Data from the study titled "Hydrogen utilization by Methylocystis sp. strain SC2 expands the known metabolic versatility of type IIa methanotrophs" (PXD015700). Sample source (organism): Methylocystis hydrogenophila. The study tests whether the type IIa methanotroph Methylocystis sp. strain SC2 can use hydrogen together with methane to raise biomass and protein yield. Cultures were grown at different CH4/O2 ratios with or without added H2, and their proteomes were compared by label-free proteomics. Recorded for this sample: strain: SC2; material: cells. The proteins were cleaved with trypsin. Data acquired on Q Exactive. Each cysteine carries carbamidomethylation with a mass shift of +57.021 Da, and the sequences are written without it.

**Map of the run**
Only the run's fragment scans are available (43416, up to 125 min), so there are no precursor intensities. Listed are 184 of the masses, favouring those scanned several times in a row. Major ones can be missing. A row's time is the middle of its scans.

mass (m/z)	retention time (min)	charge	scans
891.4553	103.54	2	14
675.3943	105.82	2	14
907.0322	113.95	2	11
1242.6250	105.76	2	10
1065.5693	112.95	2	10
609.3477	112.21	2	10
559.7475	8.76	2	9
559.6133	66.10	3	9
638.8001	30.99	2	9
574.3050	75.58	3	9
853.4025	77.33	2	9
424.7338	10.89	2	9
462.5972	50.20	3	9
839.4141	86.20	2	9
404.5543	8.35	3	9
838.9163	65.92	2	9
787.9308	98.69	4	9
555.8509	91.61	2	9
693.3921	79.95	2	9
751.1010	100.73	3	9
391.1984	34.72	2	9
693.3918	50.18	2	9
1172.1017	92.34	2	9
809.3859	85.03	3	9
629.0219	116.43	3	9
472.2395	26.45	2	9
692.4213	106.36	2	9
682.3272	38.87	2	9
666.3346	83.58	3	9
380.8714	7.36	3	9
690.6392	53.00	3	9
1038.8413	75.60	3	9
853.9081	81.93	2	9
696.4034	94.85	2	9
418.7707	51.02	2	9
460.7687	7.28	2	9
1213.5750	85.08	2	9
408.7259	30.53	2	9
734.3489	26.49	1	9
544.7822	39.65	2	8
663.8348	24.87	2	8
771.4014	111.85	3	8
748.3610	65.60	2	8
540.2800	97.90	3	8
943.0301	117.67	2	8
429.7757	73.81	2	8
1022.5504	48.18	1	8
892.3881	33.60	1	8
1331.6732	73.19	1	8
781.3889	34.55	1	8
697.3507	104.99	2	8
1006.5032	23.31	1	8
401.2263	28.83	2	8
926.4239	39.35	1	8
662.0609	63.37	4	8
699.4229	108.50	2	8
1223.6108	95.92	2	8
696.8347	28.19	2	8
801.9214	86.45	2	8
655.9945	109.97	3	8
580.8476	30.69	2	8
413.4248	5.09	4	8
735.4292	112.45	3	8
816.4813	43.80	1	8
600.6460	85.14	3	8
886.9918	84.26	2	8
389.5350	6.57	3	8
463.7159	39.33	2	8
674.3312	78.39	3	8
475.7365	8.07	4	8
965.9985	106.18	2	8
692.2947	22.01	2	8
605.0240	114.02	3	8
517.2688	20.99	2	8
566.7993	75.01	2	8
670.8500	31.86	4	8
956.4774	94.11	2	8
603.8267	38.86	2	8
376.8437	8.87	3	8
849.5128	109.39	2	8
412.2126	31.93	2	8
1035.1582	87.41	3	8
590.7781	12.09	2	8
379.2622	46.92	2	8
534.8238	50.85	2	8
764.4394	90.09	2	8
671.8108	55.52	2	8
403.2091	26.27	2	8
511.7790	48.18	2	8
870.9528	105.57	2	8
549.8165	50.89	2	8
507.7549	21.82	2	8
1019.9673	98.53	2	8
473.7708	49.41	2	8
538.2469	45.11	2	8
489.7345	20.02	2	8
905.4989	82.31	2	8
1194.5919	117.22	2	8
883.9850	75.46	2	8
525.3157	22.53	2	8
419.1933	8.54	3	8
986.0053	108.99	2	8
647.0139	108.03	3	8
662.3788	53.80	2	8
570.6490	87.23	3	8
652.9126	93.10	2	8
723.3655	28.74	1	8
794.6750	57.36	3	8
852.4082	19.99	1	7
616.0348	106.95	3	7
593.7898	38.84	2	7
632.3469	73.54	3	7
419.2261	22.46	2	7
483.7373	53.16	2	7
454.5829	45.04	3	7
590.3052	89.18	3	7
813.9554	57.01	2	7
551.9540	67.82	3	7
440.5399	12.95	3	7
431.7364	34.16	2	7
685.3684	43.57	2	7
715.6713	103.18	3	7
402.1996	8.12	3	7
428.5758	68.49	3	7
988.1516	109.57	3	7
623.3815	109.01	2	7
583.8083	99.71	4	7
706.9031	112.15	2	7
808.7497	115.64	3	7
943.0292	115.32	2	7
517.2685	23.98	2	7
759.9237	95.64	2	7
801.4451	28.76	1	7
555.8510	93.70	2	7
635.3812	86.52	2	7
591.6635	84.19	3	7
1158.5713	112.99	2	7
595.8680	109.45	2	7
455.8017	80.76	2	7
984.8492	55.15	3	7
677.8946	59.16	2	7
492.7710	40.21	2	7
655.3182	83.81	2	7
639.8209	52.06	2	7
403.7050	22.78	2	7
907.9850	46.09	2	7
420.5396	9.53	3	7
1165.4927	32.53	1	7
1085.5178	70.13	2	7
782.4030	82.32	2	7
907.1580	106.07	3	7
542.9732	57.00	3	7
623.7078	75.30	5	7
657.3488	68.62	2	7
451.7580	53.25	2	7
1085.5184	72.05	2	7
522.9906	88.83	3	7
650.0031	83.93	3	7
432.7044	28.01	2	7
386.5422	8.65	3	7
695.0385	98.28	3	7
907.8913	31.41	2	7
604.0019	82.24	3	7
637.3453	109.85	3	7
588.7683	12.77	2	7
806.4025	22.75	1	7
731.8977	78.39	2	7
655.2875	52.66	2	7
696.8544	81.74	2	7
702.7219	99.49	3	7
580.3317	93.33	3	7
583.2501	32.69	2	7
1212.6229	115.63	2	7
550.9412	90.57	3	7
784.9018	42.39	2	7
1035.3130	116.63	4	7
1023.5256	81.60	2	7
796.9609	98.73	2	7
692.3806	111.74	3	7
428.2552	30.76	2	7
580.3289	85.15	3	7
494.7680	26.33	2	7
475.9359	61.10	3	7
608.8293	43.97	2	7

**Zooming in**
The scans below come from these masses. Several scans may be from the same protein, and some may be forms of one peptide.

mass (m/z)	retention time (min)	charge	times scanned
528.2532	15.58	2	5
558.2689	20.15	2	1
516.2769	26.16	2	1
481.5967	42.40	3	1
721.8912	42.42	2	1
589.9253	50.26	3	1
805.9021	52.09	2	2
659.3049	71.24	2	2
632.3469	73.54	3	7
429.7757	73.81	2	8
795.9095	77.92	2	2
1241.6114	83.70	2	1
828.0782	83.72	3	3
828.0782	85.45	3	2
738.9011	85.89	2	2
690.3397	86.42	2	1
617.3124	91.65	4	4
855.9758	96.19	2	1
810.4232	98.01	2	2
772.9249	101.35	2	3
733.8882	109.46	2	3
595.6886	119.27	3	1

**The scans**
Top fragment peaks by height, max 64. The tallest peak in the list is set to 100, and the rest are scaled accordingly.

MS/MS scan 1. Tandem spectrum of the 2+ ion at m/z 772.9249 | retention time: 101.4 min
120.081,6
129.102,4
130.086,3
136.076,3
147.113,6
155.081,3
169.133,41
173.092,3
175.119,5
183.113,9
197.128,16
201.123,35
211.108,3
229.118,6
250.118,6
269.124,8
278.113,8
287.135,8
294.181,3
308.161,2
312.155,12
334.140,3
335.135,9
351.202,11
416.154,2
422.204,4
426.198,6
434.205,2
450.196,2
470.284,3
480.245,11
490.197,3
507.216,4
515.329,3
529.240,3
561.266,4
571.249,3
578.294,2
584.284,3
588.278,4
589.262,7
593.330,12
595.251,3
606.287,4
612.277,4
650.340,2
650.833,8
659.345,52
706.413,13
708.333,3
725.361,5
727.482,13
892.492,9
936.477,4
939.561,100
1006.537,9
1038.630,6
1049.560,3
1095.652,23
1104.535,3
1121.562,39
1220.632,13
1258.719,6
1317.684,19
Explained peaks: 175.119 [y1], 515.329 [y4], 727.482 [y6], 939.561 [y8], 470.284 [y8^2], 1038.630 [y9], 1095.652 [y10], 1258.719 [y11], 173.092 [b2], 287.135 [b3], 450.196 [b4], 507.216 [b5], 606.287 [b6], 155.081 [b2-H2O], 269.124 [b3-H2O], 490.197 [b5-NH3], 588.278 [b6-H2O], 589.262 [b6-NH3], 422.204 [a4], 578.294 [a6], 312.155 [internal-VPD], 335.135 [internal-NYG], 434.205 [internal-NYGV], 136.076 [imm. Y]
Sequences that fit:
1. ATNYGVPDLVNLIR | 0.99
Source protein: Alpha/beta hydrolase (F7D13_04595, A0ABX6EF88, Methylocystis rosea)
Probably co-isolated: EVPVDNWLIEGFK (2+, m/z 773.40): 147.113 [y1], 229.118 [b2], 294.181 [y2], 351.202 [y3], 480.245 [y4], 593.330 [y5], 706.413 [y6], 892.492 [y7], 1006.537 [y8], 1121.562 [y9], 1220.632 [y10], 1317.684 [y11]

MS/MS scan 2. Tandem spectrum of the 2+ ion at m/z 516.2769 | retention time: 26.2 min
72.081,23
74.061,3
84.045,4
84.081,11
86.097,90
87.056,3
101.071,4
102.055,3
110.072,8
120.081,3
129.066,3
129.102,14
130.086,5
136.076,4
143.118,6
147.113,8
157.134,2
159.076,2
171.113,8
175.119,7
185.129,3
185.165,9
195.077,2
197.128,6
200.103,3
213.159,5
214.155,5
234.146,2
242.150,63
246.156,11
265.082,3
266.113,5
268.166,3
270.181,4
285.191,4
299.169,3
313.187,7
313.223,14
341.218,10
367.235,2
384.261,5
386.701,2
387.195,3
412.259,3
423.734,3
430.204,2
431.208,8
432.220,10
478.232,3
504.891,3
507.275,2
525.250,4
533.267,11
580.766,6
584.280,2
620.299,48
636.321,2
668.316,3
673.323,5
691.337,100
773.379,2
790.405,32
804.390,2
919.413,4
Explained peaks: 175.119 [y1], 246.156 [y2], 432.220 [y4], 533.267 [y5], 620.299 [y6], 691.337 [y7], 790.405 [y8], 129.066 [b2], 242.150 [b3], 341.218 [b4], 412.259 [b5], 673.323 [y7-H2O], 773.379 [y8-NH3], 386.701 [y8-H2O^2], 387.195 [y8-NH3^2], 101.071 [a2], 214.155 [a3], 313.223 [a4], 384.261 [a5], 507.275 [parent-H2O^2], 143.118 [internal-GL-CO], 159.076 [internal-AS], 171.113 [internal-GL], 185.165 [internal-LV-CO], 213.159 [internal-LV], 270.181 [internal-GLV], 72.081 [imm. V], 74.061 [imm. T], 84.045 [imm. E-H2O], 86.097 [imm. L/I], 102.055 [imm. E]
Sequences that fit:
1. AGLVASTGEAR | 0.99
Source protein: Tyrosine--tRNA ligase (tyrS, A0ABX6EF44, Methylocystis rosea)

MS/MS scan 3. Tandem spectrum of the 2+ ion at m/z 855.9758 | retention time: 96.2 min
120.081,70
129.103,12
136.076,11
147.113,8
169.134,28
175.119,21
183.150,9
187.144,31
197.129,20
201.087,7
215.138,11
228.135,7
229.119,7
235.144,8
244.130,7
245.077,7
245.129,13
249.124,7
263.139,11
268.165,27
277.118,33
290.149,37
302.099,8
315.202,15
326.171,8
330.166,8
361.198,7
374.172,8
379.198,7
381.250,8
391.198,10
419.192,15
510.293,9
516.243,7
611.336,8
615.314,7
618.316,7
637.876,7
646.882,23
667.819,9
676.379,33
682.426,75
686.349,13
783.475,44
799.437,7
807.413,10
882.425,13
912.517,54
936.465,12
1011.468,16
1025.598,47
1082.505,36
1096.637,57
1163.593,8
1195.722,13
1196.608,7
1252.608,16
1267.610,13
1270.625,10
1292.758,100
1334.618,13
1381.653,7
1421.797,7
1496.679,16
Explained peaks: 175.119 [y1], 682.426 [y6], 783.475 [y7], 912.517 [y8], 1025.598 [y9], 1096.637 [y10], 1292.758 [y12], 646.882 [y12^2], 1421.797 [y13], 290.149 [b3], 419.192 [b4], 516.243 [b5], 615.314 [b6], 686.349 [b7], 799.437 [b8], 637.876 [y12-H2O^2], 391.198 [a4], 169.134 [internal-PV-CO], 197.129 [internal-PV], 249.124 [internal-FE-CO], 268.165 [internal-PVA], 277.118 [internal-FE], 326.171 [internal-EPV], 374.172 [internal-FEP], 381.250 [internal-PVAL], 510.293 [internal-PVALE], 611.336 [internal-PVALET], 120.081 [imm. F]
Sequences that fit:
1. AAFEPVALETPPLSLR | 0.99
Source protein: Anti-sigma factor (EHO51_12860, A0A3G8M9P1, Methylocystis rosea)

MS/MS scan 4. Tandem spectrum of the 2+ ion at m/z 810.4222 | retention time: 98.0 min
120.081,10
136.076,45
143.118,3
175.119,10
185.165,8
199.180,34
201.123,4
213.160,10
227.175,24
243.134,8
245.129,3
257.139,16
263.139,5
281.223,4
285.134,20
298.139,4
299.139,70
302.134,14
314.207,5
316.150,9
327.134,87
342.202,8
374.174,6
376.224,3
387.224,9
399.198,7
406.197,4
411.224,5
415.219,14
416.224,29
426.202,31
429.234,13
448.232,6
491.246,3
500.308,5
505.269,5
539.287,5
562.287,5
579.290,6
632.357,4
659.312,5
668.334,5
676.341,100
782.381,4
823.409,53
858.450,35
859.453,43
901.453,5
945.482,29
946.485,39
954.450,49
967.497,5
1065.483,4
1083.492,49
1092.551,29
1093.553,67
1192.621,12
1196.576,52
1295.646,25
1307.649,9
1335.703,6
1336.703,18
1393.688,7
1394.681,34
Explained peaks: 175.119 [y1], 448.232 [y4], 632.357 [y6], 858.450 [y8], 945.482 [y9], 1092.551 [y10], 1393.688 [y13], 227.175 [b2], 314.207 [b3], 429.234 [b4], 859.453 [b8], 411.224 [b4-H2O], 199.180 [a2], 298.139 [internal-PEA], 302.134 [internal-SDV], 316.150 [internal-LSD], 415.219 [internal-LSDV], 120.081 [imm. F]
Sequences that fit:
1. ILSDVFSPEAIAAMR | 0.99
Source protein: Alpha/beta hydrolase (F7D13_04595, A0ABX6EF88, Methylocystis rosea)

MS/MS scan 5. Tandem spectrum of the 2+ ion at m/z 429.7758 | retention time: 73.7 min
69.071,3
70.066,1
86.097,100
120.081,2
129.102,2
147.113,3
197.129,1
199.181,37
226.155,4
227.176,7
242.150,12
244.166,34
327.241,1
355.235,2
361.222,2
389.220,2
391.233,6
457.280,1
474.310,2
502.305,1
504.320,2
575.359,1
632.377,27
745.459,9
Explained peaks: 147.113 [y1], 244.166 [y2], 391.233 [y3], 504.320 [y4], 575.359 [y5], 632.377 [y6], 745.459 [y7], 227.176 [b2], 355.235 [b4], 129.102 [y1-H2O], 226.155 [y2-H2O], 199.181 [a2], 327.241 [a4], 242.150 [internal-LGA], 389.220 [internal-GALF], 70.066 [imm. P], 86.097 [imm. L/I], 120.081 [imm. F]
Sequences that fit:
1. ILGALFPK | 0.99
Source protein: Formaldehyde-activating enzyme (fae, A0ABX6EJI5, Methylocystis rosea)

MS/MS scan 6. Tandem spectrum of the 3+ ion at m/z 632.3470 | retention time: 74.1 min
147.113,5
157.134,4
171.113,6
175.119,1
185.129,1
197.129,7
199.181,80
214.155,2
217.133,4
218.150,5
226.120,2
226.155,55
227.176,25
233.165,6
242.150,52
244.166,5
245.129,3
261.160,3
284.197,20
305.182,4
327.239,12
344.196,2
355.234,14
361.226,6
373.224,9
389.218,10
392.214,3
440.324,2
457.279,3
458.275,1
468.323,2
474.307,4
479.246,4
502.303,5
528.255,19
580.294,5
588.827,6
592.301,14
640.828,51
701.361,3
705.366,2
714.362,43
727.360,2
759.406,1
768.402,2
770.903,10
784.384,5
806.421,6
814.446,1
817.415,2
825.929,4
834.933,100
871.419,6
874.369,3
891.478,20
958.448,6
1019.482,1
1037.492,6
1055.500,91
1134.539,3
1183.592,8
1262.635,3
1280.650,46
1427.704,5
Compared with scan 5, the neutral mass is about 1036.48 Da heavier. The peaks in common include scan 5's b2, b4 and y1. Moved by the same mass: scan 5's y2 to 1280.650 (y13 here), y3 to 1427.704 (y14 here).
Explained peaks: 147.113 [y1], 305.182 [y3], 392.214 [y4], 479.246 [y5], 580.294 [y6], 727.360 [y7], 784.384 [y8], 871.419 [y9], 958.448 [y10], 1055.500 [y11], 528.255 [y11^2], 1183.592 [y12], 592.301 [y12^2], 1280.650 [y13], 640.828 [y13^2], 1427.704 [y14], 714.362 [y14^2], 770.903 [y15^2], 806.421 [y16^2], 834.933 [y17^2], 891.478 [y18^2], 227.176 [b2], 284.197 [b3], 355.234 [b4], 468.323 [b5], 1037.492 [y11-H2O], 1262.635 [y13-H2O], 825.929 [y17-H2O^2], 199.181 [a2], 327.239 [a4], 440.324 [a5], 157.134 [internal-AL-CO], 171.113 [internal-LG], 185.129 [internal-AL], 217.133 [internal-FP-CO], 226.155 [internal-PK], 233.165 [internal-LF-CO], 242.150 [internal-LGA], 245.129 [internal-FP], 261.160 [internal-LF], 373.224 [internal-FPK], 389.218 [internal-GALF]
Sequences that fit:
1. ILGALFPKPSSGFTSSTGK | 0.99
Source protein: Formaldehyde-activating enzyme (fae, A0ABX6EJI5, Methylocystis rosea)

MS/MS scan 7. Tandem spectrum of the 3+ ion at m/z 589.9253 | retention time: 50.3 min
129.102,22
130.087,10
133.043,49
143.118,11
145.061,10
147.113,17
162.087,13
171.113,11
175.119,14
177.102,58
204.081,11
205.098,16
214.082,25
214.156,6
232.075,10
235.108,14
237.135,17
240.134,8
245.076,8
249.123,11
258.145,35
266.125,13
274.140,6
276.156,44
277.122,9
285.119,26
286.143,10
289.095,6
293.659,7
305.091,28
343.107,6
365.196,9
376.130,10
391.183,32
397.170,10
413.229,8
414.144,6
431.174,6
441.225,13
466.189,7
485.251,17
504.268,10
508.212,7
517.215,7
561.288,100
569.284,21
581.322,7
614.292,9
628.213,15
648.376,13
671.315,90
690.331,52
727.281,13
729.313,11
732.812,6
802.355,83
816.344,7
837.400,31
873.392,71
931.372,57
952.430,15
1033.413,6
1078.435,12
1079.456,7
Explained peaks: 147.113 [y1], 276.156 [y2], 391.183 [y3], 504.268 [y4], 561.288 [y5], 690.331 [y6], 837.400 [y7], 952.430 [y8], 732.812 [y12^2], 205.098 [b2], 441.225 [b4], 569.284 [b5], 729.313 [b6], 816.344 [b7], 931.372 [b8], 466.189 [b8^2], 1078.435 [b9], 129.102 [y1-H2O], 130.087 [y1-NH3], 258.145 [y2-H2O], 177.102 [a2], 413.229 [a4], 143.118 [internal-GL-CO], 171.113 [internal-GL], 237.135 [internal-VH], 245.076 [internal-DE], 266.125 [internal-HQ], 286.143 [internal-GLD], 289.095 [internal-QC], 365.196 [internal-VHQ], 376.130 [internal-QCS], 133.043 [imm. C(cam)]
Sequences that fit:
1. GFVHQCSDFEGLDEK | 0.99
Source protein: Tyrosine--tRNA ligase (tyrS, A0ABX6EF44, Methylocystis rosea)

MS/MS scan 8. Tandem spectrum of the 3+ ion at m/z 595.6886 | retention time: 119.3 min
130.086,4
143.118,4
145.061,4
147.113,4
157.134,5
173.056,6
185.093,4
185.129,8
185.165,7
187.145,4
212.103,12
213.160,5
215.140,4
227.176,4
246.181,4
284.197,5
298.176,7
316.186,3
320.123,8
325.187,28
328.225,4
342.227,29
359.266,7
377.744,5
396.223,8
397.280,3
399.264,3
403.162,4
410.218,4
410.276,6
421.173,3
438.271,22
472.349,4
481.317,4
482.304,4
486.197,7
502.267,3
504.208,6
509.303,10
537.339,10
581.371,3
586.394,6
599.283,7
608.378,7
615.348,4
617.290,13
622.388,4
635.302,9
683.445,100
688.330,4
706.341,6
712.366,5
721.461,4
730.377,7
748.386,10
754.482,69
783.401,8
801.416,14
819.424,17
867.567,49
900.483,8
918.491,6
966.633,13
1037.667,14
Explained peaks: 147.113 [y1], 246.181 [y2], 359.266 [y3], 472.349 [y4], 586.394 [y5], 683.445 [y6], 342.227 [y6^2], 754.482 [y7], 377.744 [y7^2], 867.567 [y8], 966.633 [y9], 1037.667 [y10], 173.056 [b2], 320.123 [b3], 421.173 [b4], 635.302 [b6], 748.386 [b7], 819.424 [b8], 918.491 [b9], 130.086 [y1-NH3], 403.162 [b4-H2O], 504.208 [b5-H2O], 617.290 [b6-H2O], 730.377 [b7-H2O], 801.416 [b8-H2O], 900.483 [b9-H2O], 145.061 [a2], 157.134 [internal-LA-CO], 185.129 [internal-LA], 185.165 [internal-VI-CO], 187.145 [internal-TL-CO], 212.103 [internal-PN], 213.160 [internal-VI], 215.140 [internal-TL], 227.176 [internal-LL], 284.197 [internal-LAV], 298.176 [internal-TTL-H2O], 316.186 [internal-TTL], 325.187 [internal-PNL], 328.225 [internal-TLL], 396.223 [internal-IAPN], 397.280 [internal-LLAV], 438.271 [internal-PNLL], 537.339 [internal-PNLLV]
Sequences that fit:
1. DGFTTLLAVIAPNLLVK | 0.99
Source protein: a variant or close relative of Formaldehyde-activating enzyme (fae, A0ABX6EJI5, Methylocystis rosea)

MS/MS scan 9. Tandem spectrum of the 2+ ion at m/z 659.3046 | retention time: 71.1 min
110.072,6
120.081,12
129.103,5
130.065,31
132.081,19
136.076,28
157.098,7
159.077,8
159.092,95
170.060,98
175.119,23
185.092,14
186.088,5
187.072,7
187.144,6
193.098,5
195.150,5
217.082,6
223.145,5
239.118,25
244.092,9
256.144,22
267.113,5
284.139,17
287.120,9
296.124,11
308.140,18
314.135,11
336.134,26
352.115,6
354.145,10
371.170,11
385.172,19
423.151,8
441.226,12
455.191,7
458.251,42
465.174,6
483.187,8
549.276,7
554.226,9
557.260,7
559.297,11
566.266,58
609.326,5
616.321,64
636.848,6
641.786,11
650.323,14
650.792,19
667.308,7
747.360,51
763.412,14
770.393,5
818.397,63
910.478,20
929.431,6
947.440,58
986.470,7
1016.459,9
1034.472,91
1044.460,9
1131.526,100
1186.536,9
Explained peaks: 175.119 [y1], 458.251 [y3], 559.297 [y4], 616.321 [y5], 747.360 [y6], 818.397 [y7], 947.440 [y8], 1034.472 [y9], 1131.526 [y10], 566.266 [y10^2], 284.139 [b2], 371.170 [b3], 441.226 [y3-NH3], 929.431 [y8-H2O], 1016.459 [y9-H2O], 557.260 [y10-H2O^2], 256.144 [a2], 650.792 [parent-NH3^2], 157.098 [internal-PS-CO], 159.077 [internal-GT], 185.092 [internal-PS], 217.082 [internal-SE], 296.124 [internal-PSE-H2O], 314.135 [internal-PSE], 385.172 [internal-PSEA], 159.092 [imm. W]
Sequences that fit:
1. WPSEAMGTPWR | 0.99
Source protein: Alpha/beta hydrolase (F7D13_04595, A0ABX6EF88, Methylocystis rosea)

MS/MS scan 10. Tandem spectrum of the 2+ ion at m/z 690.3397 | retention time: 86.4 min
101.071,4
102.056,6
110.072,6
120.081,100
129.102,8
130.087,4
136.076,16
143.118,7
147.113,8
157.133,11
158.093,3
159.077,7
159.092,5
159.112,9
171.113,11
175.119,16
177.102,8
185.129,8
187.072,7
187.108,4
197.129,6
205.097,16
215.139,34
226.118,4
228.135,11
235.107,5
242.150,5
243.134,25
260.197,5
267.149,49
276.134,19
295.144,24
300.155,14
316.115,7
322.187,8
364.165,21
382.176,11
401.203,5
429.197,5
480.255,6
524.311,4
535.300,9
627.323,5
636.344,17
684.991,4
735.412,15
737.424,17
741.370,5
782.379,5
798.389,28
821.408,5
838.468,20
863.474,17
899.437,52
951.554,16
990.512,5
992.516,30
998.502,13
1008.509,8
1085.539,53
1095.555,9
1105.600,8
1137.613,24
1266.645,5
Explained peaks: 175.119 [y1], 322.187 [y2], 480.255 [y4], 627.323 [y5], 741.370 [y6], 798.389 [y7], 899.437 [y8], 998.502 [y9], 1085.539 [y10], 295.144 [b2], 382.176 [b3], 158.093 [y1-NH3], 364.165 [b3-H2O], 267.149 [a2], 159.077 [internal-TG], 159.112 [internal-SV-CO], 177.102 [internal-FG-CO], 187.108 [internal-SV], 205.097 [internal-FG], 235.107 [internal-FS], 120.081 [imm. F]
Sequences that fit:
1. FFSVTGNFGTFR | 0.99
Source protein: Cell surface protein (F7D13_12945, A0ABX6ENJ5, Methylocystis rosea)

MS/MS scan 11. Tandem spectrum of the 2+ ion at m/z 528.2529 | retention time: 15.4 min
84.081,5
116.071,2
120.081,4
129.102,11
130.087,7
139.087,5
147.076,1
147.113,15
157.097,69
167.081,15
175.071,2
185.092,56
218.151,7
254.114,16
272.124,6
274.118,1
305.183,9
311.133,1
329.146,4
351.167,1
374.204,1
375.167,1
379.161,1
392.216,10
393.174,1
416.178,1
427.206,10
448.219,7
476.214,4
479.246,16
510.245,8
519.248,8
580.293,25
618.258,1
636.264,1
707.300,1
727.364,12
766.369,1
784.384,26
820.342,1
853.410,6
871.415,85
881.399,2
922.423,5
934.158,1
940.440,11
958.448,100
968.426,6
Against scan 6, the neutral mass is about 839.53 Da lighter. The peaks in common include scan 6's y3, y4, y5, y6, y7, y8, y9 and y10.
Explained peaks: 147.113 [y1], 305.183 [y3], 392.216 [y4], 479.246 [y5], 580.293 [y6], 727.364 [y7], 784.384 [y8], 871.415 [y9], 958.448 [y10], 185.092 [b2], 272.124 [b3], 329.146 [b4], 476.214 [b5], 129.102 [y1-H2O], 130.087 [y1-NH3], 374.204 [y4-H2O], 766.369 [y8-H2O], 853.410 [y9-H2O], 427.206 [y9-H2O^2], 940.440 [y10-H2O], 167.081 [b2-H2O], 254.114 [b3-H2O], 311.133 [b4-H2O], 157.097 [a2], 448.219 [a5], 519.248 [parent-H2O^2], 147.076 [internal-SS-CO], 175.071 [internal-SS], 379.161 [internal-SSGF], 393.174 [internal-SGFT], 84.081 [imm. K-NH3], 120.081 [imm. F]
Sequences that fit:
1. PSSGFTSSTGK | 0.99
Source protein: Formaldehyde-activating enzyme (fae, A0ABX6EJI5, Methylocystis rosea)

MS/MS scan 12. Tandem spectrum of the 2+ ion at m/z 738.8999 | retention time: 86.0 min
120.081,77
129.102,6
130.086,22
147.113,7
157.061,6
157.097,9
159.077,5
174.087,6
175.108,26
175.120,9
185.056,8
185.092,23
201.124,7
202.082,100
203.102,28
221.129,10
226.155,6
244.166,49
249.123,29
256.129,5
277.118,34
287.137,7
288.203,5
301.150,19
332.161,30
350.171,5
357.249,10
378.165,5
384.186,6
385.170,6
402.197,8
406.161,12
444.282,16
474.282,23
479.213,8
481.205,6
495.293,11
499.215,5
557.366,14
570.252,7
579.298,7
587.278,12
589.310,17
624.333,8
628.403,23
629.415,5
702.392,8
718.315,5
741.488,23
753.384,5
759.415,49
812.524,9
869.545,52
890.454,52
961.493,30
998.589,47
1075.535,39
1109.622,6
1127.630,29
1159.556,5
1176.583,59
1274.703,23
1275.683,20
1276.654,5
Explained peaks: 147.113 [y1], 244.166 [y2], 357.249 [y3], 444.282 [y4], 557.366 [y5], 628.403 [y6], 741.488 [y7], 812.524 [y8], 869.545 [y9], 998.589 [y10], 1127.630 [y11], 1274.703 [y12], 203.102 [b2], 350.171 [b3], 479.213 [b4], 129.102 [y1-H2O], 130.086 [y1-NH3], 226.155 [y2-H2O], 1109.622 [y11-H2O], 185.092 [b2-H2O], 332.161 [b3-H2O], 175.108 [a2], 201.124 [internal-LS], 221.129 [internal-TF-CO], 249.123 [internal-TF], 277.118 [internal-FE], 378.165 [internal-TFE], 406.161 [internal-FEE], 120.081 [imm. F]
Sequences that fit:
1. TTFEEGALALSLPK | 0.99
Source protein: Tyrosine--tRNA ligase (tyrS, A0ABX6EF44, Methylocystis rosea)
Probably co-isolated: SNVTNAMGIDWLR (2+, m/z 738.87): 175.120 [y1], 202.082 [b2], 288.203 [y2], 301.150 [b3], 402.197 [b4], 474.282 [y3], 587.278 [b6], 589.310 [y4], 702.392 [y5], 718.315 [b7], 759.415 [y6], 890.454 [y7], 961.493 [y8], 1075.535 [y9], 1176.583 [y10]

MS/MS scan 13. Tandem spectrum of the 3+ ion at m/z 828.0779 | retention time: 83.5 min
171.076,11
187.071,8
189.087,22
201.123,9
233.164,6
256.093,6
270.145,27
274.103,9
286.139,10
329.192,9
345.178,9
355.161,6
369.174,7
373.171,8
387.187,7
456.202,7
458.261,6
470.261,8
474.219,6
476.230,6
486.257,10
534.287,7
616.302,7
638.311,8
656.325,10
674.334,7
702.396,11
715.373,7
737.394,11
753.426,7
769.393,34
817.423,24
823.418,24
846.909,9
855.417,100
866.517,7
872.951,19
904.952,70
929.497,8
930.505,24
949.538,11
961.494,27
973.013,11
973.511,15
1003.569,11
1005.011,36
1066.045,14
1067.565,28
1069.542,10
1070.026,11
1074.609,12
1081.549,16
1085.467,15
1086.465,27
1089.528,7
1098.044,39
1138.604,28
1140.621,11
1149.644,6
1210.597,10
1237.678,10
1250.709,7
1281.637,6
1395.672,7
Explained peaks: 329.192 [y3], 476.230 [y4], 702.396 [y6], 817.423 [y7], 930.505 [y8], 1067.565 [y9], 534.287 [y9^2], 1138.604 [y10], 1237.678 [y11], 769.393 [y14^2], 855.417 [y16^2], 904.952 [y17^2], 961.494 [y18^2], 1005.011 [y19^2], 1098.044 [y21^2], 189.087 [b2], 345.178 [b4], 474.219 [b5], 674.334 [b7], 753.426 [y7-CH4SO], 1003.569 [y9-CH4SO], 1074.609 [y10-CH4SO], 737.394 [y14-CH4SO^2], 823.418 [y16-CH4SO^2], 846.909 [y16-NH3^2], 872.951 [y17-CH4SO^2], 929.497 [y18-CH4SO^2], 973.013 [y19-CH4SO^2], 1066.045 [y21-CH4SO^2], 1089.528 [y21-NH3^2], 171.076 [b2-H2O], 270.145 [b3-H2O], 656.325 [b7-H2O], 187.071 [internal-GE], 201.123 [internal-SL], 256.093 [internal-GES-H2O], 274.103 [internal-GES], 286.139 [internal-VGE], 373.171 [internal-SVGE], 387.187 [internal-GESL], 973.511 [y19-CH4SO^2 iso1]
Sequences that fit:
1. TSVGESLVGDGNEVAHIDLIM[Oxidation]GPR | 0.99
Source protein: Formaldehyde-activating enzyme (fae, A0ABX6EJI5, Methylocystis rosea)

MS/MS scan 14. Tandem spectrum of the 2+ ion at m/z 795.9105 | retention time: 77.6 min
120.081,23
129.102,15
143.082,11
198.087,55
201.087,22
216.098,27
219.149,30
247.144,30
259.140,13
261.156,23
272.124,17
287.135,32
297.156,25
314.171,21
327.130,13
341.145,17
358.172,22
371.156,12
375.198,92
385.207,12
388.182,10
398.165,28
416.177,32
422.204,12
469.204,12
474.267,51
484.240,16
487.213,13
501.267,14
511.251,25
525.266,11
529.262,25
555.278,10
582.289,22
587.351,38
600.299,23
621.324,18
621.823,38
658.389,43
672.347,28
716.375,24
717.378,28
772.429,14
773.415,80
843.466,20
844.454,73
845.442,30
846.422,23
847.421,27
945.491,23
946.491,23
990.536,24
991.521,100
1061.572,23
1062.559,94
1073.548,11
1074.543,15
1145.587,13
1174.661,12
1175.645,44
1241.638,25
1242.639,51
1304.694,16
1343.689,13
Explained peaks: 261.156 [y2], 375.198 [y3], 474.267 [y4], 587.351 [y5], 1175.645 [y11], 1304.694 [y12], 216.098 [b3], 287.135 [b4], 416.177 [b5], 129.102 [y1-H2O], 358.172 [y3-NH3], 198.087 [b3-H2O], 398.165 [b5-H2O], 259.140 [a4], 388.182 [a5], 272.124 [internal-AAE], 120.081 [imm. F]
Sequences that fit:
1. GSAAEKAFANGLVNNK | 0.70
2. none of these | 0.30
Source protein: Formaldehyde-activating enzyme (fae, A0ABX6EJI5, Methylocystis rosea), if the peptide is right

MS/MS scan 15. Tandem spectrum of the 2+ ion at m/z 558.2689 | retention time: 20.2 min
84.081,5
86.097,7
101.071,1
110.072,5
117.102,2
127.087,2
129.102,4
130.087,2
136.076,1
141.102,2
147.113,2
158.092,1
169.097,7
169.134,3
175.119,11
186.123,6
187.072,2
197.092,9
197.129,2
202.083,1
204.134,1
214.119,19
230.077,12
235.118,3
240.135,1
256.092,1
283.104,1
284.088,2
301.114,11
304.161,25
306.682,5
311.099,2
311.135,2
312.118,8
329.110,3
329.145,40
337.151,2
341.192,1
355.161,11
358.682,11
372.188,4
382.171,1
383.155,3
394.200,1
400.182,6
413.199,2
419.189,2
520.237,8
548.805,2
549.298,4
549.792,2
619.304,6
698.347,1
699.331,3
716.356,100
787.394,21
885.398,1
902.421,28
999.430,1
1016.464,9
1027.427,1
Explained peaks: 175.119 [y1], 304.161 [y2], 419.189 [y3], 520.237 [y4], 619.304 [y5], 716.356 [y6], 358.682 [y6^2], 787.394 [y7], 394.200 [y7^2], 902.421 [y8], 1016.464 [y9], 214.119 [b2], 329.145 [b3], 400.182 [b4], 158.092 [y1-NH3], 698.347 [y6-H2O], 699.331 [y6-NH3], 885.398 [y8-NH3], 999.430 [y9-NH3], 197.092 [b2-NH3], 311.135 [b3-H2O], 312.118 [b3-NH3], 382.171 [b4-H2O], 383.155 [b4-NH3], 186.123 [a2], 372.188 [a4], 141.102 [internal-AP-CO], 169.097 [internal-AP], 169.134 [internal-PV-CO], 187.072 [internal-DA], 197.129 [internal-PV], 202.083 [internal-ND-CO], 230.077 [internal-ND], 301.114 [internal-NDA]
Sequences that fit:
1. VNDAPVTDER | 0.99
Source protein: Tyrosine--tRNA ligase (tyrS, A0ABX6EF44, Methylocystis rosea)

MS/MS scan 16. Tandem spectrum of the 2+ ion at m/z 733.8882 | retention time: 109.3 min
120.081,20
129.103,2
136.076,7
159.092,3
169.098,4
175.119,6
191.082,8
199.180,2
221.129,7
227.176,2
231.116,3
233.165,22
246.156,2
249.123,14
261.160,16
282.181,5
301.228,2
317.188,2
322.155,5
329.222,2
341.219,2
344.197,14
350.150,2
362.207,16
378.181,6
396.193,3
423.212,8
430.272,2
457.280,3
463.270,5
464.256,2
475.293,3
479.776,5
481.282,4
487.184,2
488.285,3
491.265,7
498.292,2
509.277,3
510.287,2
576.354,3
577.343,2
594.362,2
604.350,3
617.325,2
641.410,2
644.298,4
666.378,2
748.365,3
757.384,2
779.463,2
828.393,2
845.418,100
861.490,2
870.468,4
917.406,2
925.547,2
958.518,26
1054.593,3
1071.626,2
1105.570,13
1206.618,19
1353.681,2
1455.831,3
Explained peaks: 175.119 [y1], 246.156 [y2], 488.285 [y4], 617.325 [y5], 748.365 [y6], 845.418 [y7], 423.212 [y7^2], 1105.570 [y9], 1206.618 [y10], 1353.681 [y11], 261.160 [b2], 362.207 [b3], 509.277 [b4], 828.393 [y7-NH3], 344.197 [b3-H2O], 491.265 [b4-H2O], 604.350 [b5-H2O], 233.165 [a2], 481.282 [a4], 221.129 [internal-FT-CO], 249.123 [internal-FT], 378.181 [internal-FTF-H2O], 396.193 [internal-FTF], 487.184 [internal-PMEE], 120.081 [imm. F]
Sequences that fit:
1. LFTFLPMEEIAR | 0.99
Source protein: Tyrosine--tRNA ligase (tyrS, A0ABX6EF44, Methylocystis rosea)

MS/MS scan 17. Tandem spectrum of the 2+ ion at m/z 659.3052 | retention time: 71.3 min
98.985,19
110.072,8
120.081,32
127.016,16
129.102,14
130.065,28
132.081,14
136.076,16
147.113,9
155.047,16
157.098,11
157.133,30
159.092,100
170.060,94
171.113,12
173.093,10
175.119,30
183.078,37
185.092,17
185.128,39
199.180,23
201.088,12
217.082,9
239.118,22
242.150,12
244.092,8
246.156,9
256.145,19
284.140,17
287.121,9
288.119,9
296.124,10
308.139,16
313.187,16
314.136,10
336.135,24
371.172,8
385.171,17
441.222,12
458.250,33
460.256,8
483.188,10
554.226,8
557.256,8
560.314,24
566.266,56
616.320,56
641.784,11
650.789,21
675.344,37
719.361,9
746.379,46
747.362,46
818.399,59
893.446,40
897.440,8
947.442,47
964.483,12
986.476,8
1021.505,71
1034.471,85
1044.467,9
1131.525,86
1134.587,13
The same precursor as scan 9 and at about the same time. Shared peaks include scan 9's y3, y5, y6, y7, y8, y9, y10 and y10^2.
Explained peaks: 175.119 [y1], 458.250 [y3], 616.320 [y5], 747.362 [y6], 818.399 [y7], 947.442 [y8], 1034.471 [y9], 1131.525 [y10], 566.266 [y10^2], 284.140 [b2], 371.172 [b3], 441.222 [y3-NH3], 557.256 [y10-H2O^2], 256.145 [a2], 650.789 [parent-NH3^2], 157.098 [internal-PS-CO], 173.093 [internal-EA-CO], 183.078 [internal-EA-H2O], 185.092 [internal-PS], 201.088 [internal-EA], 217.082 [internal-SE], 288.119 [internal-SEA], 296.124 [internal-PSE-H2O], 314.136 [internal-PSE], 385.171 [internal-PSEA], 159.092 [imm. W]
Sequences that fit:
1. WPSEAMGTPWR | 0.99
Source protein: Alpha/beta hydrolase (F7D13_04595, A0ABX6EF88, Methylocystis rosea)

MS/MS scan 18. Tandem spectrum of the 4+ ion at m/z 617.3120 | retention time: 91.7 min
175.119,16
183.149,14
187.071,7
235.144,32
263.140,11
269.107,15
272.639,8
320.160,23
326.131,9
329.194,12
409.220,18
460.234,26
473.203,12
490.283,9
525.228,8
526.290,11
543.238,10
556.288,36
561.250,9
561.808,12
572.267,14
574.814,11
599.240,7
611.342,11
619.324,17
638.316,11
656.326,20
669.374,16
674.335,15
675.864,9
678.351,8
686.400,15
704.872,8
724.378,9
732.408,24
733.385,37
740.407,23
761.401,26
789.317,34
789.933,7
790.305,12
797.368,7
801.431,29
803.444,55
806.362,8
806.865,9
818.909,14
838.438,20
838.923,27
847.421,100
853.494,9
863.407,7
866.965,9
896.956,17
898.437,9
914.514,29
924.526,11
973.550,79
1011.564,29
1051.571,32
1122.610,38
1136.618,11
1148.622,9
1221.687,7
Against scan 13, this peptide measures about 15.99 Da lighter. Shared peaks include scan 13's b7 and y3. Shifted by that mass: scan 13's y4 to 460.234, y6 to 686.400, y7 to 801.431, y8 to 914.514, y9 to 1051.571.
Explained peaks: 175.119 [y1], 329.194 [y3], 460.234 [y4], 686.400 [y6], 801.431 [y7], 914.514 [y8], 1051.571 [y9], 526.290 [y9^2], 1122.610 [y10], 561.808 [y10^2], 1221.687 [y11], 611.342 [y11^2], 675.864 [y12^2], 761.401 [y14^2], 818.909 [y15^2], 847.421 [y16^2], 896.956 [y17^2], 561.250 [b6], 674.335 [b7], 556.288 [y5-NH3], 669.374 [y6-NH3], 724.378 [y13-NH3^2], 543.238 [b6-H2O], 656.326 [b7-H2O], 187.071 [internal-GE]
Sequences that fit:
1. TSVGESLVGDGNEVAHIDLIMGPR | 0.99
Source protein: Formaldehyde-activating enzyme (fae, A0ABX6EJI5, Methylocystis rosea)

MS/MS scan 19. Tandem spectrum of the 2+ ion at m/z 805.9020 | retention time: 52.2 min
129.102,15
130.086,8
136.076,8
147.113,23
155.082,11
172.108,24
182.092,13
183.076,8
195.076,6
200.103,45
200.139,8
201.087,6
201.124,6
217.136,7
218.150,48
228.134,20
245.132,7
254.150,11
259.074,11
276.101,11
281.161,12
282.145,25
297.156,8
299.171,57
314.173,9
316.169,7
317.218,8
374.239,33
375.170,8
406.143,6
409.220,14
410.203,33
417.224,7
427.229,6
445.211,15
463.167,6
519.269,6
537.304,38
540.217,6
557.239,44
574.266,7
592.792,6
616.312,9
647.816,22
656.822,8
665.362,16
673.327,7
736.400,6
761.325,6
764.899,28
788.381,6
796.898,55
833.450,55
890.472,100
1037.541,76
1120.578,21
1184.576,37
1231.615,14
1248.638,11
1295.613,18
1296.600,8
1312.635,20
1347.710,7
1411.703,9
Explained peaks: 147.113 [y1], 218.150 [y2], 317.218 [y3], 374.239 [y4], 537.304 [y5], 665.362 [y6], 736.400 [y7], 833.450 [y8], 890.472 [y9], 1037.541 [y10], 519.269 [y10^2], 1184.576 [y11], 592.792 [y11^2], 1312.635 [y12], 656.822 [y12^2], 1411.703 [y13], 200.103 [b2], 299.171 [b3], 427.229 [b4], 574.266 [b5], 129.102 [y1-H2O], 130.086 [y1-NH3], 200.139 [y2-H2O], 201.124 [y2-NH3], 1120.578 [y11-CH4SO], 1248.638 [y12-CH4SO], 1295.613 [y12-NH3], 1347.710 [y13-CH4SO], 182.092 [b2-H2O], 183.076 [b2-NH3], 281.161 [b3-H2O], 282.145 [b3-NH3], 409.220 [b4-H2O], 410.203 [b4-NH3], 557.239 [b5-NH3], 761.325 [b7-NH3], 172.108 [a2], 796.898 [parent-H2O^2], 155.082 [internal-GP], 228.134 [internal-VQ], 276.101 [internal-QM[Oxidation]], 297.156 [internal-PAQ], 375.170 [internal-VQM[Oxidation]], 616.312 [internal-PAQYGV], 136.076 [imm. Y]
Sequences that fit:
1. QAVQM[Oxidation]FGPAQYGVAK | 0.99
Source protein: Formaldehyde-activating enzyme (fae, A0ABX6EJI5, Methylocystis rosea)

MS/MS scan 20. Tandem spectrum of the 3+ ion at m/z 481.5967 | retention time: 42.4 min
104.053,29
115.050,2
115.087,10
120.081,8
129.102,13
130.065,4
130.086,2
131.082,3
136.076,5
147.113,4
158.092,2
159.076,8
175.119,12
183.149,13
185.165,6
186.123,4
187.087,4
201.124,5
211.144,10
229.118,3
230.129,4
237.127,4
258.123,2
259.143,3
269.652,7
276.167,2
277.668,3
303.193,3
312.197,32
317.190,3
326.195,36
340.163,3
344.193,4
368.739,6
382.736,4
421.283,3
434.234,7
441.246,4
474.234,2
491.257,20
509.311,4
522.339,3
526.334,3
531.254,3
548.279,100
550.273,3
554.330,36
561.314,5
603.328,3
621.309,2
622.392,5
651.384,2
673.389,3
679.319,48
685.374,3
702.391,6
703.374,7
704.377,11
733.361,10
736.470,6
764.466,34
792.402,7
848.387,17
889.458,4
Explained peaks: 175.119 [y1], 276.167 [y2], 434.234 [y4], 491.257 [y5], 548.279 [y6], 679.319 [y7], 340.163 [y7^2], 792.402 [y8], 889.458 [y9], 159.076 [b2], 344.193 [b4], 441.246 [b5], 554.330 [b6], 277.668 [b6^2], 651.384 [b7], 326.195 [b7^2], 764.466 [b8], 382.736 [b8^2], 158.092 [y1-NH3], 259.143 [y2-NH3], 474.234 [y5-NH3], 237.127 [y5-H2O^2], 531.254 [y6-NH3], 317.190 [b7-H2O^2], 131.082 [a2], 526.334 [a6], 736.470 [a8], 115.050 [internal-GG], 183.149 [internal-PL-CO], 186.123 [internal-GK], 211.144 [internal-PL], 421.283 [internal-PLPL], 104.053 [imm. M]
Sequences that fit:
1. TGGKPLPLMGGGTTR | 0.99
Source protein: Tyrosine--tRNA ligase (tyrS, A0ABX6EF44, Methylocystis rosea)

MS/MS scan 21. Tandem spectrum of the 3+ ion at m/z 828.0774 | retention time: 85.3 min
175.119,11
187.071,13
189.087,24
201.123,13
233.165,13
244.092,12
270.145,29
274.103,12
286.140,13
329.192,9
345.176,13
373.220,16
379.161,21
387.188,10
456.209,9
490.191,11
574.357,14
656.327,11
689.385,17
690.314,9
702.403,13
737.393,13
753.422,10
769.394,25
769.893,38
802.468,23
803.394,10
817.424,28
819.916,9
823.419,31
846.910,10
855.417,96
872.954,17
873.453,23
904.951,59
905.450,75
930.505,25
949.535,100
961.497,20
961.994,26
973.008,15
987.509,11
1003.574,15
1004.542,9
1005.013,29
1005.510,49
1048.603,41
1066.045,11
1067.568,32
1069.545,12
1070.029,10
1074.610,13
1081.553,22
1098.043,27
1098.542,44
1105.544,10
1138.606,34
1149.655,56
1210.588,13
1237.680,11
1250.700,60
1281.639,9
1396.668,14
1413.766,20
The same precursor as scan 13, but 2 min later. Recurring here: scan 13's y10, y11, y14^2, y16^2, y17^2, y18^2, y19^2 and y21^2.
Explained peaks: 175.119 [y1], 329.192 [y3], 702.403 [y6], 817.424 [y7], 930.505 [y8], 1067.568 [y9], 1138.606 [y10], 1237.680 [y11], 769.394 [y14^2], 855.417 [y16^2], 904.951 [y17^2], 961.497 [y18^2], 1005.013 [y19^2], 1069.545 [y20^2], 1098.043 [y21^2], 189.087 [b2], 345.176 [b4], 753.422 [y7-CH4SO], 1003.574 [y9-CH4SO], 1074.610 [y10-CH4SO], 737.393 [y14-CH4SO^2], 823.419 [y16-CH4SO^2], 846.910 [y16-NH3^2], 872.954 [y17-CH4SO^2], 973.008 [y19-CH4SO^2], 1066.045 [y21-CH4SO^2], 270.145 [b3-H2O], 456.209 [b5-H2O], 656.327 [b7-H2O], 274.103 [internal-GES], 286.140 [internal-VGE], 387.188 [internal-GESL], 769.893 [y14^2 iso1], 873.453 [y17-CH4SO^2 iso1], 905.450 [y17^2 iso1], 961.994 [y18^2 iso1], 1005.510 [y19^2 iso1], 1098.542 [y21^2 iso1]
Sequences that fit:
1. TSVGESLVGDGNEVAHIDLIM[Oxidation]GPR | 0.99
Source protein: Formaldehyde-activating enzyme (fae, A0ABX6EJI5, Methylocystis rosea)

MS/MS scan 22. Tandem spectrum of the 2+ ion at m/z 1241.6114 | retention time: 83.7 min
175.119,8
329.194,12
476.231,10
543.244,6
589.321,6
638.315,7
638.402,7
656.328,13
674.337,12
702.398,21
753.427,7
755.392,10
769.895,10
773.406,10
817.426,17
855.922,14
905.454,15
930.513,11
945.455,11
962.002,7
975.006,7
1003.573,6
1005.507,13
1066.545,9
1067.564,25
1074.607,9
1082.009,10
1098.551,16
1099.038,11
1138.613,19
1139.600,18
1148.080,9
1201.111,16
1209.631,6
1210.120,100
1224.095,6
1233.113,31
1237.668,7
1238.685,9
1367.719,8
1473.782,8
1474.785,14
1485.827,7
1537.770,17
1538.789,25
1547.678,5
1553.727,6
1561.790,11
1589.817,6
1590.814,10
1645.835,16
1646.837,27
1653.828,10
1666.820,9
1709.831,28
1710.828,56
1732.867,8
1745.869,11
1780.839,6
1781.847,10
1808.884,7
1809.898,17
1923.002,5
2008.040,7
Same neutral mass as scan 21, in a different charge state, but 2 min earlier. Recurring here: that scan's y1, y3, y6, y7, y8, y9, y10 and y11.
Explained peaks: 175.119 [y1], 329.194 [y3], 476.231 [y4], 702.398 [y6], 817.426 [y7], 930.513 [y8], 1067.564 [y9], 1138.613 [y10], 1237.668 [y11], 1537.770 [y14], 1709.831 [y16], 674.337 [b7], 773.406 [b8], 945.455 [b10], 1780.839 [b18], 638.402 [y6-CH4SO], 753.427 [y7-CH4SO], 1003.573 [y9-CH4SO], 1074.607 [y10-CH4SO], 1473.782 [y14-CH4SO], 1645.835 [y16-CH4SO], 543.244 [b6-H2O], 656.328 [b7-H2O], 755.392 [b8-H2O], 1233.113 [parent-NH3^2], 1646.837 [y16-CH4SO iso1], 1710.828 [y16 iso1], 1781.847 [b18 iso1]
Sequences that fit:
1. TSVGESLVGDGNEVAHIDLIM[Oxidation]GPR | 0.99
Source protein: Formaldehyde-activating enzyme (fae, A0ABX6EJI5, Methylocystis rosea)

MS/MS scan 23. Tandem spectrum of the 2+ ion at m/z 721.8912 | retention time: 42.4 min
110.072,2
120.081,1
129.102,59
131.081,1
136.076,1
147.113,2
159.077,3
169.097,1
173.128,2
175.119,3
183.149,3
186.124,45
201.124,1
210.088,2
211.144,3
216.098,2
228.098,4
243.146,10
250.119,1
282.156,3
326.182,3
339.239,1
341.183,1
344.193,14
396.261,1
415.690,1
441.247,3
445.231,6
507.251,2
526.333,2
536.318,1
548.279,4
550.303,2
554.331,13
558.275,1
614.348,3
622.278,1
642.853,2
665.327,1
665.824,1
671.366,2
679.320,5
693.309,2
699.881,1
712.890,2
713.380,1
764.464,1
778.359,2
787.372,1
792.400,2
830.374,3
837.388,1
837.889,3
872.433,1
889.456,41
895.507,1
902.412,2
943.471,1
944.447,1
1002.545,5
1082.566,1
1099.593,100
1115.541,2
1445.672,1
The same neutral mass as scan 20, at another charge and at about the same time. The peaks in common include that scan's b5, b6, b8, y1, y6, y7, y8 and y9.
Explained peaks: 175.119 [y1], 548.279 [y6], 679.320 [y7], 792.400 [y8], 889.456 [y9], 445.231 [y9^2], 1002.545 [y10], 1099.593 [y11], 550.303 [y11^2], 614.348 [y12^2], 642.853 [y13^2], 671.366 [y14^2], 159.077 [b2], 216.098 [b3], 344.193 [b4], 441.247 [b5], 554.331 [b6], 764.464 [b8], 895.507 [b9], 872.433 [y9-NH3], 1082.566 [y11-NH3], 326.182 [b4-H2O], 536.318 [b6-H2O], 131.081 [a2], 526.333 [a6], 712.890 [parent-H2O^2], 713.380 [parent-NH3^2], 183.149 [internal-PL-CO], 186.124 [internal-GK], 211.144 [internal-PL], 243.146 [internal-GGK], 339.239 [internal-KPL], 396.261 [internal-GKPL]
Sequences that fit:
1. TGGKPLPLMGGGTTR | 0.99
Source protein: Tyrosine--tRNA ligase (tyrS, A0ABX6EF44, Methylocystis rosea)

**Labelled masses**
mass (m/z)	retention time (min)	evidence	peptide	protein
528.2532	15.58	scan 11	PSSGFTSSTGK	fae
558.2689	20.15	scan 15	VNDAPVTDER	tyrS
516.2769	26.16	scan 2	AGLVASTGEAR	tyrS
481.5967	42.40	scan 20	TGGKPLPLMGGGTTR	tyrS
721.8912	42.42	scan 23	TGGKPLPLMGGGTTR	tyrS
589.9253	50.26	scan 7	GFVHQCSDFEGLDEK	tyrS
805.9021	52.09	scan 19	QAVQM[Oxidation]FGPAQYGVAK	fae
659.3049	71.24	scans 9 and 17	WPSEAMGTPWR	Alpha/beta hydrolase (A0ABX6EF88)
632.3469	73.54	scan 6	ILGALFPKPSSGFTSSTGK	fae
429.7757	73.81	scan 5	ILGALFPK	fae
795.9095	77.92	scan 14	GSAAEKAFANGLVNNK (uncertain)	fae, if the peptide is right
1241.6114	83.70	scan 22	TSVGESLVGDGNEVAHIDLIM[Oxidation]GPR	fae
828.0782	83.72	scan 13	TSVGESLVGDGNEVAHIDLIM[Oxidation]GPR	fae
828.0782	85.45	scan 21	TSVGESLVGDGNEVAHIDLIM[Oxidation]GPR	fae
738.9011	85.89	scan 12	TTFEEGALALSLPK	tyrS
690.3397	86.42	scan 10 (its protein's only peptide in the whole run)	FFSVTGNFGTFR	Cell surface protein (A0ABX6ENJ5) (rests on one peptide)
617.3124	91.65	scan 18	TSVGESLVGDGNEVAHIDLIMGPR	fae
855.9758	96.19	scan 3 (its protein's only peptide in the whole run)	AAFEPVALETPPLSLR	Anti-sigma factor (A0A3G8M9P1) (rests on one peptide)
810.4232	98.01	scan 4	ILSDVFSPEAIAAMR	Alpha/beta hydrolase (A0ABX6EF88)
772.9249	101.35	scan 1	ATNYGVPDLVNLIR	Alpha/beta hydrolase (A0ABX6EF88)
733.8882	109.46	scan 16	LFTFLPMEEIAR	tyrS
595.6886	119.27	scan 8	DGFTTLLAVIAPNLLVK	a variant or close relative of fae

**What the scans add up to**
- Scans 1, 4, 9 and 17: 3 peptides of Alpha/beta hydrolase (F7D13_04595, A0ABX6EF88, Methylocystis rosea). These scans cover residues 111-121, 191-204 and 245-259 of its 515 residues.
- Scans 2, 7, 12, 15, 16, 20 and 23: 6 peptides of Tyrosine--tRNA ligase (tyrS, A0ABX6EF44, Methylocystis rosea). These scans cover residues 21-35, 71-85, 280-291, 330-343, 364-374 and 384-393 of its 422 residues.
- Scans 5, 6, 8, 11, 13, 18, 19, 21 and 22: 6 peptides of Formaldehyde-activating enzyme (fae, A0ABX6EJI5, Methylocystis rosea) or of its close relatives. Scan 14 may belong here too.